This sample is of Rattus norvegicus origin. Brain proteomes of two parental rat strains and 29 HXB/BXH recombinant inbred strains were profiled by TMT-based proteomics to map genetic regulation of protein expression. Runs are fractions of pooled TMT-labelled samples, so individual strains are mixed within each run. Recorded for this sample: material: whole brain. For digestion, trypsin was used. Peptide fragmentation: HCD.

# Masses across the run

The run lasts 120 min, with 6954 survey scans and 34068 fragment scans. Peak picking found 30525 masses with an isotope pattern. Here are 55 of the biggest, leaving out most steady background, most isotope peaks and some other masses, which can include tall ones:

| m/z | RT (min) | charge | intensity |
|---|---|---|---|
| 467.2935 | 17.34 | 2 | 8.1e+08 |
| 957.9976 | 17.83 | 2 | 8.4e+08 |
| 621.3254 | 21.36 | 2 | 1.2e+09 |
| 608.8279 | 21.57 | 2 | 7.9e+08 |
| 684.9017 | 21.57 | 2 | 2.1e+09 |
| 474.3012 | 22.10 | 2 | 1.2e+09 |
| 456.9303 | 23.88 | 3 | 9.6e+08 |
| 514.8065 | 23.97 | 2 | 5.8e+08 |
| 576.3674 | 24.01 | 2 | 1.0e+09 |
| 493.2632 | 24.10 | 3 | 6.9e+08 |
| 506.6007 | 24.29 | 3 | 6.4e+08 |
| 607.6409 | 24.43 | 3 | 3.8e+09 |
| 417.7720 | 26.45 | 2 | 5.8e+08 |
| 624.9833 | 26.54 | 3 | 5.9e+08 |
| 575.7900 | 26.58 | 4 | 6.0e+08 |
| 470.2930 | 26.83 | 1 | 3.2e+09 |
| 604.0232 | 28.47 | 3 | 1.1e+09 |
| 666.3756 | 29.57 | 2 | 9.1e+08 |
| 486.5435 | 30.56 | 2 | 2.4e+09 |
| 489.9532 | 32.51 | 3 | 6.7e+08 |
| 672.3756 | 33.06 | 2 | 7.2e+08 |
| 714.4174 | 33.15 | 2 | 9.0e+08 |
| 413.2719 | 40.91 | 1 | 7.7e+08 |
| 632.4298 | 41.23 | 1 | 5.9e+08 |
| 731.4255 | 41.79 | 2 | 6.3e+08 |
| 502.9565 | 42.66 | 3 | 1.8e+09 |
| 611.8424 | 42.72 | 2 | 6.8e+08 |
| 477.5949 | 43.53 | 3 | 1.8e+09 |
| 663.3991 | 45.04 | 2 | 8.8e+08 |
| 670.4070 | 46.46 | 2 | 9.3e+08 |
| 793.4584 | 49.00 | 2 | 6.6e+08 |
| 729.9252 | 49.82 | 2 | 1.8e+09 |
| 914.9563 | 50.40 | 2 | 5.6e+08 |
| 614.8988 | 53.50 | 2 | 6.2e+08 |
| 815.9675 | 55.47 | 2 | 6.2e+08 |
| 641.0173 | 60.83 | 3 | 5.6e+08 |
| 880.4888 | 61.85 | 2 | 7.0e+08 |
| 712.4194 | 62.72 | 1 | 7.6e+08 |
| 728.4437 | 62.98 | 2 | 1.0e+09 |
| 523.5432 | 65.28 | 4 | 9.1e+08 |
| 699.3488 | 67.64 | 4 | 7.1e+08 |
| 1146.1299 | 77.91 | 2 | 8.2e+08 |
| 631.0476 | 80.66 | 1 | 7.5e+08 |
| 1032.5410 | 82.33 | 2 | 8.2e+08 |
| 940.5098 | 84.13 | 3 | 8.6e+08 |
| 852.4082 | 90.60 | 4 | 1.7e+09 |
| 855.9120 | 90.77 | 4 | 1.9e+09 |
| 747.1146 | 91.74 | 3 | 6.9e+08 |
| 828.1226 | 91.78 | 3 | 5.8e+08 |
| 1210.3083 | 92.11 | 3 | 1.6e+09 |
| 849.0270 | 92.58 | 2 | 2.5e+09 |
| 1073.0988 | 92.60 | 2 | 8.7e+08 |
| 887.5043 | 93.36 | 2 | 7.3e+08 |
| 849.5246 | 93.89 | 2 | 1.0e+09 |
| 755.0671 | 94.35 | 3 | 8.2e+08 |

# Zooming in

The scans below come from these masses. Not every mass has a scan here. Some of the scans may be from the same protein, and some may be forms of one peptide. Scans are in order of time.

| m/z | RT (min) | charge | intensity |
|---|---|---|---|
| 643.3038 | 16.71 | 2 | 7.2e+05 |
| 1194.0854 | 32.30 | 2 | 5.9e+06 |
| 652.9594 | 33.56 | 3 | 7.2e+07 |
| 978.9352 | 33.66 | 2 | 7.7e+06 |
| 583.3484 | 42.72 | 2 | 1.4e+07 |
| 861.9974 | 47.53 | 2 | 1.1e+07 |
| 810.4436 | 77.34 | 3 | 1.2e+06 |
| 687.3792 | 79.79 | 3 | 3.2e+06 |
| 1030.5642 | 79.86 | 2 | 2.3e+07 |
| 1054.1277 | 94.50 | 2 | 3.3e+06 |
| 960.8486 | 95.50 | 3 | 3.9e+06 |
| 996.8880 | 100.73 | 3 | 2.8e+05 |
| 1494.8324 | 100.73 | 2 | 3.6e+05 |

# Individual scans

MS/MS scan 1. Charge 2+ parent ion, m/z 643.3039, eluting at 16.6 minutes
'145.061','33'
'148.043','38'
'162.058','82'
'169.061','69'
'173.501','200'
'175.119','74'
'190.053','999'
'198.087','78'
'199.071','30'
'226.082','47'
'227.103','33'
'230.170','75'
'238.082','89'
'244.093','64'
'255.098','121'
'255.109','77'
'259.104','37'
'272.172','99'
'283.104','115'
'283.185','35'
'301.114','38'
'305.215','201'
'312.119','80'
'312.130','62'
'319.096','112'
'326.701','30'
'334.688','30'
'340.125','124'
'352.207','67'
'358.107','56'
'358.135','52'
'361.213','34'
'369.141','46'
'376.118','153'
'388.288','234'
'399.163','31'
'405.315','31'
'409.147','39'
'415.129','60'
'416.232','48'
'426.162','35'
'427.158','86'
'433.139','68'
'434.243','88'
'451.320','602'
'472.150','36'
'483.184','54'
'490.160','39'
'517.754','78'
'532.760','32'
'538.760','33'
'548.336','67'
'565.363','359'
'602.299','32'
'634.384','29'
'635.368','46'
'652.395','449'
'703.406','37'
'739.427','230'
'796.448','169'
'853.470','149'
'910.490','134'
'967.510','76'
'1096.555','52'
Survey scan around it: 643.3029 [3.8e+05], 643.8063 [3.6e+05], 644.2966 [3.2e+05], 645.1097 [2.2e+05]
Interpretation: [Acetyl]-M[Oxidation]EGGGGSSNK[TMTpro] (0.99)
What each peak is:
451.320  y1
565.363  y2
652.395  y3
739.427  y4
796.448  y5
853.470  y6
910.490  y7
967.510  y8
1096.555  y9
190.053  b1
319.096  b2
376.118  b3
433.139  b4
490.160  b5
548.336  y2-NH3
634.384  y3-H2O
635.368  y3-NH3
255.098  b2-CH4SO
312.119  b3-CH4SO
358.107  b3-H2O
369.141  b4-CH4SO
415.129  b4-H2O
426.162  b5-CH4SO
472.150  b5-H2O
483.184  b6-CH4SO
162.058  a1
145.061  internal GS
226.082  internal EGG-H2O
244.093  internal EGG
259.104  internal GGGS
301.114  internal EGGG
305.215  cleaved tag

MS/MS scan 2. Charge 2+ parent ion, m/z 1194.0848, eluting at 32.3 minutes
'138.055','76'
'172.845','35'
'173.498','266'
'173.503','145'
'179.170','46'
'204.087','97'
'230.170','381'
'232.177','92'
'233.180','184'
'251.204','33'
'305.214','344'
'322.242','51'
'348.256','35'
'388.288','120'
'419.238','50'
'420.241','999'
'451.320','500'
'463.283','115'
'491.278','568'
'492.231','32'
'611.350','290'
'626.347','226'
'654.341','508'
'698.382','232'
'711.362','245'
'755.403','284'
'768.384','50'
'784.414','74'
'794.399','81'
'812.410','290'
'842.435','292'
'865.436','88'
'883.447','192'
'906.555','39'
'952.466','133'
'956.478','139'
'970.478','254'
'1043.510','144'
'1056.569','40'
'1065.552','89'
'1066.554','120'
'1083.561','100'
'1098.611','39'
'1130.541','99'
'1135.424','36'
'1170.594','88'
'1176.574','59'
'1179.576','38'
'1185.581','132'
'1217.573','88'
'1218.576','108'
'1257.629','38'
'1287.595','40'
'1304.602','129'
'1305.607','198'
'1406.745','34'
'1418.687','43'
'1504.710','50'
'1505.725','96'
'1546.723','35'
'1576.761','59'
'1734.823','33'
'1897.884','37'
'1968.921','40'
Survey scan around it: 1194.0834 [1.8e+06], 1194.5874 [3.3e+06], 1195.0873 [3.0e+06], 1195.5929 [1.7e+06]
Interpretation: [TMTpro]-DAYGTASLSSSSNSGSC[Carbamidomethyl]K[TMTpro] (0.99)
What each peak is:
451.320  y1
611.350  y2
698.382  y3
755.403  y4
842.435  y5
956.478  y6
1043.510  y7
1130.541  y8
1217.573  y9
1304.602  y10
1504.710  y12
420.241  b1
491.278  b2
654.341  b3
711.362  b4
812.410  b5
883.447  b6
970.478  b7
1083.561  b8
1170.594  b9
1257.629  b10
794.399  b5-H2O
865.436  b6-H2O
952.466  b7-H2O
1065.552  b8-H2O
463.283  a2
626.347  a3
784.414  a5
1185.581  precursor-NH3++
305.214  cleaved tag
1218.576  y9 13C
1305.607  y10 13C

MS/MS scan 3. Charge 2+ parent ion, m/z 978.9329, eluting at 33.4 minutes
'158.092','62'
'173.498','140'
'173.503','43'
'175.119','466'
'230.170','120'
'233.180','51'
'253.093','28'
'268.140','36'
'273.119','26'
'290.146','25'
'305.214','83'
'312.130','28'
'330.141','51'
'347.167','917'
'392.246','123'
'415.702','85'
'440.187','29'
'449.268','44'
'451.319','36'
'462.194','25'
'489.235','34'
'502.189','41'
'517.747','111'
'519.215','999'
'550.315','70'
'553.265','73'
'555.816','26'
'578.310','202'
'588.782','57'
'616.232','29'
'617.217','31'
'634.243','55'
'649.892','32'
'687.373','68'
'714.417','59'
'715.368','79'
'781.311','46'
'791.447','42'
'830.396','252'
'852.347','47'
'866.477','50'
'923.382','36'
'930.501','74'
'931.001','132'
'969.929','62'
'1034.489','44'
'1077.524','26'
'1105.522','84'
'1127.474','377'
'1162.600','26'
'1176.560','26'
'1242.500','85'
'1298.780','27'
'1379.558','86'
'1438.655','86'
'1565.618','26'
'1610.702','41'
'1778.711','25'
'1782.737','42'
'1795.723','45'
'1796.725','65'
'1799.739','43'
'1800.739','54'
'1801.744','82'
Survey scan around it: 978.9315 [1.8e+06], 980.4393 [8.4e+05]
Interpretation: [TMTpro]-SGEHDFGAAFDGDGDR (0.99)
What each peak is:
175.119  y1
290.146  y2
347.167  y3
462.194  y4
519.215  y5
634.243  y6
781.311  y7
852.347  y8
923.382  y9
1127.474  y11
1242.500  y12
1379.558  y13
1565.618  y15
392.246  b1
449.268  b2
578.310  b3
715.368  b4
830.396  b5
1034.489  b7
1105.522  b8
553.265  b8++
1176.560  b9
588.782  b9++
1438.655  b11
1610.702  b13
1782.737  b15
158.092  y1-NH3
273.119  y2-NH3
330.141  y3-NH3
502.189  y5-NH3
616.232  y6-H2O
617.217  y6-NH3
550.315  a3
687.373  a4
1077.524  a8
969.929  precursor-H2O++
253.093  internal HD
305.214  cleaved tag

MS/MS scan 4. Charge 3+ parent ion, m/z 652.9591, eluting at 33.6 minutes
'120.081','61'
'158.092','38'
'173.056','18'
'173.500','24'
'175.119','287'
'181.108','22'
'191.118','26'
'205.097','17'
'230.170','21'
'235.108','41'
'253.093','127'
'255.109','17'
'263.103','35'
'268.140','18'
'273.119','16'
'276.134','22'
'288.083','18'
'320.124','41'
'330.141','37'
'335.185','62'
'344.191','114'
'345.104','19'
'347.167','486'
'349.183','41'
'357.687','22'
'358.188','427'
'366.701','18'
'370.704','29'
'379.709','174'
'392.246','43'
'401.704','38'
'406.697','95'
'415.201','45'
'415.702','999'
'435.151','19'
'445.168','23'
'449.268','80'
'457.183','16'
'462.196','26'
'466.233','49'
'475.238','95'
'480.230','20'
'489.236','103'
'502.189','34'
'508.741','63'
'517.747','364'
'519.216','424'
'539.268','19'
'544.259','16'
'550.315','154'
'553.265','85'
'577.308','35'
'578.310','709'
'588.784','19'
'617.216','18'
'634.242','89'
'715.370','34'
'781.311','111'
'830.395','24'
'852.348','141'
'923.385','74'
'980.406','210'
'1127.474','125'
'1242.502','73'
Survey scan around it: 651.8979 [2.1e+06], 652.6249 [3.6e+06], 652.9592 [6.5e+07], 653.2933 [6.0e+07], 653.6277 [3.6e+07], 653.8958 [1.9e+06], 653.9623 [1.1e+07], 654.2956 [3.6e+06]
The same neutral mass as scan 3, in a different charge state and at about the same time. Recurring here: scan 3's y4, y5, y6, y7, y8, y9, y11 and y12.
Interpretation: [TMTpro]-SGEHDFGAAFDGDGDR (0.99)
What each peak is:
175.119  y1
347.167  y3
462.196  y4
519.216  y5
634.242  y6
781.311  y7
852.348  y8
923.385  y9
980.406  y10
1127.474  y11
1242.502  y12
392.246  b1
449.268  b2
578.310  b3
715.370  b4
358.188  b4++
830.395  b5
415.702  b5++
489.236  b6++
517.747  b7++
553.265  b8++
588.784  b9++
158.092  y1-NH3
273.119  y2-NH3
330.141  y3-NH3
445.168  y4-NH3
502.189  y5-NH3
617.216  y6-NH3
349.183  b4-H2O++
406.697  b5-H2O++
480.230  b6-H2O++
508.741  b7-H2O++
544.259  b8-H2O++
550.315  a3
173.056  internal DG
205.097  internal FG
235.108  internal DF-CO
253.093  internal HD
263.103  internal DF
276.134  internal FGA
288.083  internal DGD
320.124  internal DFG
345.104  internal DGDG
435.151  internal FDGD
457.183  internal HDFG
120.081  imm(F)

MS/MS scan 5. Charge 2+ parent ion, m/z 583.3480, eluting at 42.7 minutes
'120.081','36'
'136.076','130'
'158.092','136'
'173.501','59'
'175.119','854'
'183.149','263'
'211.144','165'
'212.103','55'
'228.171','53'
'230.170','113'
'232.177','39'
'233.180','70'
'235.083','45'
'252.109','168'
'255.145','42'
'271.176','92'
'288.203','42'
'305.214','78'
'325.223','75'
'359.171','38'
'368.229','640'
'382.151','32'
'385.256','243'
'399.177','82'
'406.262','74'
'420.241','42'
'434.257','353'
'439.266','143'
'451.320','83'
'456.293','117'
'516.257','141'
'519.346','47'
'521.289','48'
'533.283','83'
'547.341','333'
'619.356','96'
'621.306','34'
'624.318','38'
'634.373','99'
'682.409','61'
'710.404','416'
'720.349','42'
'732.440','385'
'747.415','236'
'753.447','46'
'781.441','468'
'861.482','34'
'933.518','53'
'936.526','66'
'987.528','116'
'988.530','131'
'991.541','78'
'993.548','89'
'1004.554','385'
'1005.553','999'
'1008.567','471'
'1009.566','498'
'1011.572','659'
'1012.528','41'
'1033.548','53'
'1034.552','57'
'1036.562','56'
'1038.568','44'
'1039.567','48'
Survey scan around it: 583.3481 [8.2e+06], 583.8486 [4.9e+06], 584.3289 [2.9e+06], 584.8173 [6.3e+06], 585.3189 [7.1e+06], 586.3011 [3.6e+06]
Interpretation: [TMTpro]-EIYAPIR (0.99)
What each peak is:
175.119  y1
288.203  y2
385.256  y3
456.293  y4
619.356  y5
732.440  y6
434.257  b1
547.341  b2
710.404  b3
781.441  b4
158.092  y1-NH3
271.176  y2-NH3
368.229  y3-NH3
439.266  y4-NH3
406.262  a1
519.346  a2
682.409  a3
753.447  a4
183.149  internal PI-CO
211.144  internal PI
136.076  imm(Y)
305.214  cleaved tag

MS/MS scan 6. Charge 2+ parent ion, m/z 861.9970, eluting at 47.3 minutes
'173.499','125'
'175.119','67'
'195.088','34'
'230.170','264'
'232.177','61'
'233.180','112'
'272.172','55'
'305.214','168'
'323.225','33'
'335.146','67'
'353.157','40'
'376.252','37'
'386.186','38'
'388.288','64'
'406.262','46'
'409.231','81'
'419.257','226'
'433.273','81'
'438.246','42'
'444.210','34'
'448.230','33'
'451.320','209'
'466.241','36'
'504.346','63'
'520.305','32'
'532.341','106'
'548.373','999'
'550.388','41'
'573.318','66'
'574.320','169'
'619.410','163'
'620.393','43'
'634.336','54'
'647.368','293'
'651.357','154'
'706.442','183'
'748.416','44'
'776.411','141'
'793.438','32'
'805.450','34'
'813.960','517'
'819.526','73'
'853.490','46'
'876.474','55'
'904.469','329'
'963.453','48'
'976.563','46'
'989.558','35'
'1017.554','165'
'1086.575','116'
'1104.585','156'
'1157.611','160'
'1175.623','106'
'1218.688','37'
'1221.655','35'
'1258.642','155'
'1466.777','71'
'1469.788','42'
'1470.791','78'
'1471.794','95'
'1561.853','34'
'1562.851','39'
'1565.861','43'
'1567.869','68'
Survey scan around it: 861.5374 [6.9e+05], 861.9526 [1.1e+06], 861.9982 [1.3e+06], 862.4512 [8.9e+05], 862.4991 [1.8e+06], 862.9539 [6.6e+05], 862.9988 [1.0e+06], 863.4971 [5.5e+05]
Interpretation: [TMTpro]-NLDEQLSAPK[TMTpro] (0.99)
What each peak is:
451.320  y1
548.373  y2
619.410  y3
706.442  y4
819.526  y5
419.257  b1
532.341  b2
647.368  b3
776.411  b4
904.469  b5
1017.554  b6
1104.585  b7
1175.623  b8
1086.575  b7-H2O
1157.611  b8-H2O
504.346  a2
748.416  a4
876.474  a5
989.558  a6
853.490  precursor-NH3++
305.214  cleaved tag

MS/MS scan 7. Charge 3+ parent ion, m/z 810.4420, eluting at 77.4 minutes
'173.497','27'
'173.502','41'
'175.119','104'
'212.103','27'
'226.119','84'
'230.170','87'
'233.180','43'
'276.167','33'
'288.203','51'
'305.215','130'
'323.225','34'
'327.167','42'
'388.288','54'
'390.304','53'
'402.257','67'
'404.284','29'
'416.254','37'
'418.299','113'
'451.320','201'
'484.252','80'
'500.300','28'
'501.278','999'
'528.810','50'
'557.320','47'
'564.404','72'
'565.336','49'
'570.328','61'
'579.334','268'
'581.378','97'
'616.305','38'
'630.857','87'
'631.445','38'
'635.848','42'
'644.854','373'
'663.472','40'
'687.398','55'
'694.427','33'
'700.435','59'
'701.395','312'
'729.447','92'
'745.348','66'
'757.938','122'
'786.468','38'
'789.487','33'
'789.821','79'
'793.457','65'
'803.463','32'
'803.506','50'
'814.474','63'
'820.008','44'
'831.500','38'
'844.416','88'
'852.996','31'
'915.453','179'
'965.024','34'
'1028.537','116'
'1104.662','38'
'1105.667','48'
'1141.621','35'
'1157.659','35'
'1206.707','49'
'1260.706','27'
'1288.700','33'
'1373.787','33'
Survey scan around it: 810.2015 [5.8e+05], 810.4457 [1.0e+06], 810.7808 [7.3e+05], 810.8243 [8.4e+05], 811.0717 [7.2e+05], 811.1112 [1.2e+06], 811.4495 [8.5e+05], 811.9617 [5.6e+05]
Interpretation: [TMTpro]-REQIPAGTMLLAVEDPQTR (0.99)
What each peak is:
175.119  y1
276.167  y2
501.278  y4
616.305  y5
745.348  y6
844.416  y7
915.453  y8
1028.537  y9
1141.621  y10
831.500  b4
416.254  b4++
500.300  b6++
528.810  b7++
1157.659  b8
579.334  b8++
1288.700  b9
644.854  b9++
701.395  b10++
757.938  b11++
793.457  b12++
965.024  b15++
484.252  y4-NH3
814.474  b4-NH3
570.328  b8-H2O++
635.848  b9-H2O++
803.506  a4
1260.706  a9
226.119  internal PQ
327.167  internal PQT
305.215  cleaved tag

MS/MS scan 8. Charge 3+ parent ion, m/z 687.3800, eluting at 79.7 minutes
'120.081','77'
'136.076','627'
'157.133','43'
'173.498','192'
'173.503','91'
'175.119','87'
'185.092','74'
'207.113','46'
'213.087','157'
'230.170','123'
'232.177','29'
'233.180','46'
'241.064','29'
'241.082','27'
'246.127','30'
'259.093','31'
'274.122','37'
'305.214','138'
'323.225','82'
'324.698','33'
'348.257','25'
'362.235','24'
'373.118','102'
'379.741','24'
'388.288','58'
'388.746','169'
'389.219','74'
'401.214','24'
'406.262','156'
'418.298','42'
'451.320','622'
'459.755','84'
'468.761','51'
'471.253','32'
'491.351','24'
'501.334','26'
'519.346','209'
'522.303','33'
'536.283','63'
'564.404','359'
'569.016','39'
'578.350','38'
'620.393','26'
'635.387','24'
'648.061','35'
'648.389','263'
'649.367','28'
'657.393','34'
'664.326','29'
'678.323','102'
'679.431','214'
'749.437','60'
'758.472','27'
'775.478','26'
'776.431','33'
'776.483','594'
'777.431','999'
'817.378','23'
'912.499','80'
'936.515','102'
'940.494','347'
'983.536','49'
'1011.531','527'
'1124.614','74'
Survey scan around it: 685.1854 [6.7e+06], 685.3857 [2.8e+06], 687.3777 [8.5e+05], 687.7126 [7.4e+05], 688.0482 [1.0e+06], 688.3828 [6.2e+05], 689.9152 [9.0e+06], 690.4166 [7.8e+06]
Interpretation: [TMTpro]-TIEEYAIC[Carbamidomethyl]PDLK[TMTpro] (0.99)
What each peak is:
451.320  y1
564.404  y2
679.431  y3
776.483  y4
388.746  y4++
936.515  y5
468.761  y5++
406.262  b1
519.346  b2
648.389  b3
777.431  b4
940.494  b5
1011.531  b6
1124.614  b7
758.472  y4-H2O
379.741  y4-H2O++
459.755  y5-H2O++
501.334  b2-H2O
491.351  a2
620.393  a3
749.437  a4
912.499  a5
983.536  a6
185.092  internal PD-CO
213.087  internal PD
241.082  internal EE-H2O
246.127  internal IC[Carbamidomethyl]-CO
259.093  internal EE
274.122  internal IC[Carbamidomethyl]
373.118  internal C[Carbamidomethyl]PD
136.076  imm(Y)
305.214  cleaved tag

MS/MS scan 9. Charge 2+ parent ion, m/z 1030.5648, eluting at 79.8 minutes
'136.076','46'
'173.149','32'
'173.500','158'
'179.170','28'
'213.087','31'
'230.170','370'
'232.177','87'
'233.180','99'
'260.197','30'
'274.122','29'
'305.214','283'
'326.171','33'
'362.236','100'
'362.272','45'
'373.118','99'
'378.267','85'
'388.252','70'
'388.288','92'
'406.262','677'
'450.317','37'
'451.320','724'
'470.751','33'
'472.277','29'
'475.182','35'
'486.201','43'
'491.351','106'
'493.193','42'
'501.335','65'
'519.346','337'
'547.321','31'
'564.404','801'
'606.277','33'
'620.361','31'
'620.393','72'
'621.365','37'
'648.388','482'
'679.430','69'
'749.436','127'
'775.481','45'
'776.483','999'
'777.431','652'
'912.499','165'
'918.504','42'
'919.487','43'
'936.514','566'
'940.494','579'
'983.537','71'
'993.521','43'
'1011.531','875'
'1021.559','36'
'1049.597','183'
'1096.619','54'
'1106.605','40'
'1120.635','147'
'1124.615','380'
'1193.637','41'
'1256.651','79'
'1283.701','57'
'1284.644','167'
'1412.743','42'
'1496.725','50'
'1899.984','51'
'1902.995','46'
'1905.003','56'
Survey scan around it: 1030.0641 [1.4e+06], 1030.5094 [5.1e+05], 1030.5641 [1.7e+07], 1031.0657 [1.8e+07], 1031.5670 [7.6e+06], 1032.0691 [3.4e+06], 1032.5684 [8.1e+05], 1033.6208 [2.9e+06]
Same neutral mass as scan 8, at another charge and at about the same time. Shared peaks include scan 8's b5, b6, b7, y1, y2, y3, y4 and y5.
Interpretation: [TMTpro]-TIEEYAIC[Carbamidomethyl]PDLK[TMTpro] (0.99)
What each peak is:
451.320  y1
564.404  y2
679.430  y3
776.483  y4
936.514  y5
1049.597  y6
1120.635  y7
1283.701  y8
1412.743  y9
406.262  b1
519.346  b2
648.388  b3
777.431  b4
940.494  b5
1011.531  b6
1124.615  b7
1284.644  b8
1496.725  b10
918.504  y5-H2O
919.487  y5-NH3
501.335  b2-H2O
993.521  b6-H2O
1106.605  b7-H2O
378.267  a1
491.351  a2
620.393  a3
749.436  a4
912.499  a5
983.537  a6
1096.619  a7
1256.651  a8
1021.559  precursor-H2O++
213.087  internal PD
274.122  internal IC[Carbamidomethyl]
326.171  internal PDL
373.118  internal C[Carbamidomethyl]PD
486.201  internal IC[Carbamidomethyl]PD
493.193  internal EEYA
136.076  imm(Y)
305.214  cleaved tag

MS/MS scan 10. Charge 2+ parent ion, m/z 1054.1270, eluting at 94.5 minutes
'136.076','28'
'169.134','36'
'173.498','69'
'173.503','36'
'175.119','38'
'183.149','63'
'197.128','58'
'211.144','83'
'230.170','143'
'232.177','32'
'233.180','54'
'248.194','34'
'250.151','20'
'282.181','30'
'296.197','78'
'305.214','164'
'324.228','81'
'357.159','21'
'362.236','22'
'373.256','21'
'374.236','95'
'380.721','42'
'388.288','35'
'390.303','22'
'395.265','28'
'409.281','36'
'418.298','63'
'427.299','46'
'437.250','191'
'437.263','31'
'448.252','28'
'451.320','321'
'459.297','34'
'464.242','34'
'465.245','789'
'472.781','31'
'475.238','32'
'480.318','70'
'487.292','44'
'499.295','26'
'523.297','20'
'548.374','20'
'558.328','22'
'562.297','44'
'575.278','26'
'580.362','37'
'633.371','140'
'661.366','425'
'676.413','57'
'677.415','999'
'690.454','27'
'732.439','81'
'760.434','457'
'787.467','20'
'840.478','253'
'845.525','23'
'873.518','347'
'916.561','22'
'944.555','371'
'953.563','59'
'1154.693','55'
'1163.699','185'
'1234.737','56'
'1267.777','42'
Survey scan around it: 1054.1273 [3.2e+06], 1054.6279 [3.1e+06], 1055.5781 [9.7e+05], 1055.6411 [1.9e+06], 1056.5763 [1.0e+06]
Interpretation: [TMTpro]-C[Carbamidomethyl]PVVLAPLLYPEK[TMTpro] (0.99)
What each peak is:
451.320  y1
580.362  y2
677.415  y3
840.478  y4
953.563  y5
1163.699  y7
1234.737  y8
465.245  b1
562.297  b2
661.366  b3
760.434  b4
873.518  b5
944.555  b6
1154.693  b8
1267.777  b9
437.250  a1
633.371  a3
732.439  a4
845.525  a5
916.561  a6
169.134  internal PV-CO
183.149  internal PL-CO
197.128  internal PV
211.144  internal PL
282.181  internal LAP
296.197  internal PVV
324.228  internal PLL
395.265  internal LAPL
409.281  internal PVVL
480.318  internal PVVLA
487.292  internal PLLY
136.076  imm(Y)
305.214  cleaved tag

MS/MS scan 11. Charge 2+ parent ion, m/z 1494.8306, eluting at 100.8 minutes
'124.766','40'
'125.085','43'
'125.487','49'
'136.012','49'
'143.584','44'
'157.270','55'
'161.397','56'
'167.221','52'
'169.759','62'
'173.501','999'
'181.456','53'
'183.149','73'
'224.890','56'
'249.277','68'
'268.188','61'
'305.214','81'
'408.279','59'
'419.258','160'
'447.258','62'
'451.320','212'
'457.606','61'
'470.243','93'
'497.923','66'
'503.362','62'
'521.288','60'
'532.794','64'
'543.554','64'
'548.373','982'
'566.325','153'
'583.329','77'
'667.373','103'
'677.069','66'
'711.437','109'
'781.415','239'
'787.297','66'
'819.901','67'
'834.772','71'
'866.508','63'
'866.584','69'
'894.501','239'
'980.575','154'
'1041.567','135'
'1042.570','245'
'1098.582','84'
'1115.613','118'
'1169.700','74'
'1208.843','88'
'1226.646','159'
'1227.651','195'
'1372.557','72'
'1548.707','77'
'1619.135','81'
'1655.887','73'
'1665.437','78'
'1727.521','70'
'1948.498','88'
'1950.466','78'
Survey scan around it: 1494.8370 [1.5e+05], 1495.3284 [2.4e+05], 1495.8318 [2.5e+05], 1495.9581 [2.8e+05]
Interpretation: [TMTpro]-NFTNLFGQPLVC[Carbamidomethyl]LLSPTAYPK[TMTpro] (0.99)
What each peak is:
451.320  y1
548.373  y2
711.437  y3
980.575  y6
419.258  b1
566.325  b2
667.373  b3
781.415  b4
894.501  b5
1041.567  b6
1098.582  b7
1226.646  b8
866.508  a5
470.243  internal PLVC[Carbamidomethyl]
583.329  internal PLVC[Carbamidomethyl]L
305.214  cleaved tag
1227.651  b8 13C

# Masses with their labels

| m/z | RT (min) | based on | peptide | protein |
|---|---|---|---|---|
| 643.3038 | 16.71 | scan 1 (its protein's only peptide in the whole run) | [Acetyl]-M[Oxidation]EGGGGSSNK[TMTpro] | Timm23 (rests on one peptide) |
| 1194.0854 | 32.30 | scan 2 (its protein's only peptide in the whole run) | [TMTpro]-DAYGTASLSSSSNSGSC[Carbamidomethyl]K[TMTpro] | Snph (rests on one peptide) |
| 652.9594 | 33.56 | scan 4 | [TMTpro]-SGEHDFGAAFDGDGDR | Pgm1 |
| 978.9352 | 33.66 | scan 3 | [TMTpro]-SGEHDFGAAFDGDGDR | Pgm1 |
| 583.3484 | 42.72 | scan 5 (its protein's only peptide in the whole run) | [TMTpro]-EIYAPIR | Hsdl1 (rests on one peptide) |
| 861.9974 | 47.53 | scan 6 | [TMTpro]-NLDEQLSAPK[TMTpro] | Cnot1 |
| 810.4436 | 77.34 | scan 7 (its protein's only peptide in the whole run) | [TMTpro]-REQIPAGTMLLAVEDPQTR | Fcsk (rests on one peptide) |
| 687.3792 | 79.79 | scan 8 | [TMTpro]-TIEEYAIC[Carbamidomethyl]PDLK[TMTpro] | Pgm1 |
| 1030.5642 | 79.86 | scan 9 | [TMTpro]-TIEEYAIC[Carbamidomethyl]PDLK[TMTpro] | Pgm1 |
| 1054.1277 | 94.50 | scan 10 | [TMTpro]-C[Carbamidomethyl]PVVLAPLLYPEK[TMTpro] | Cnot1 |
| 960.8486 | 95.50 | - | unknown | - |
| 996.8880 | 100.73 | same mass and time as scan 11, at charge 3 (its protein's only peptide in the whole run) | [TMTpro]-NFTNLFGQPLVC[Carbamidomethyl]LLSPTAYPK[TMTpro] | Scai (rests on one peptide) |
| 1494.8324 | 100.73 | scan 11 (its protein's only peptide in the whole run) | [TMTpro]-NFTNLFGQPLVC[Carbamidomethyl]LLSPTAYPK[TMTpro] | Scai (rests on one peptide) |

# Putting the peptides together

- Scans 3, 4, 8 and 9: 2 peptides of Phosphoglucomutase-1 (Pgm1, P38652). These scans cover residues 153-164 and 278-293 of its 562 residues.
- Scans 6 and 10: 2 peptides of CCR4-NOT transcription complex, subunit 1 (Cnot1, G3V7M0). These scans cover residues 219-231 and 1311-1320 of its 2376 residues.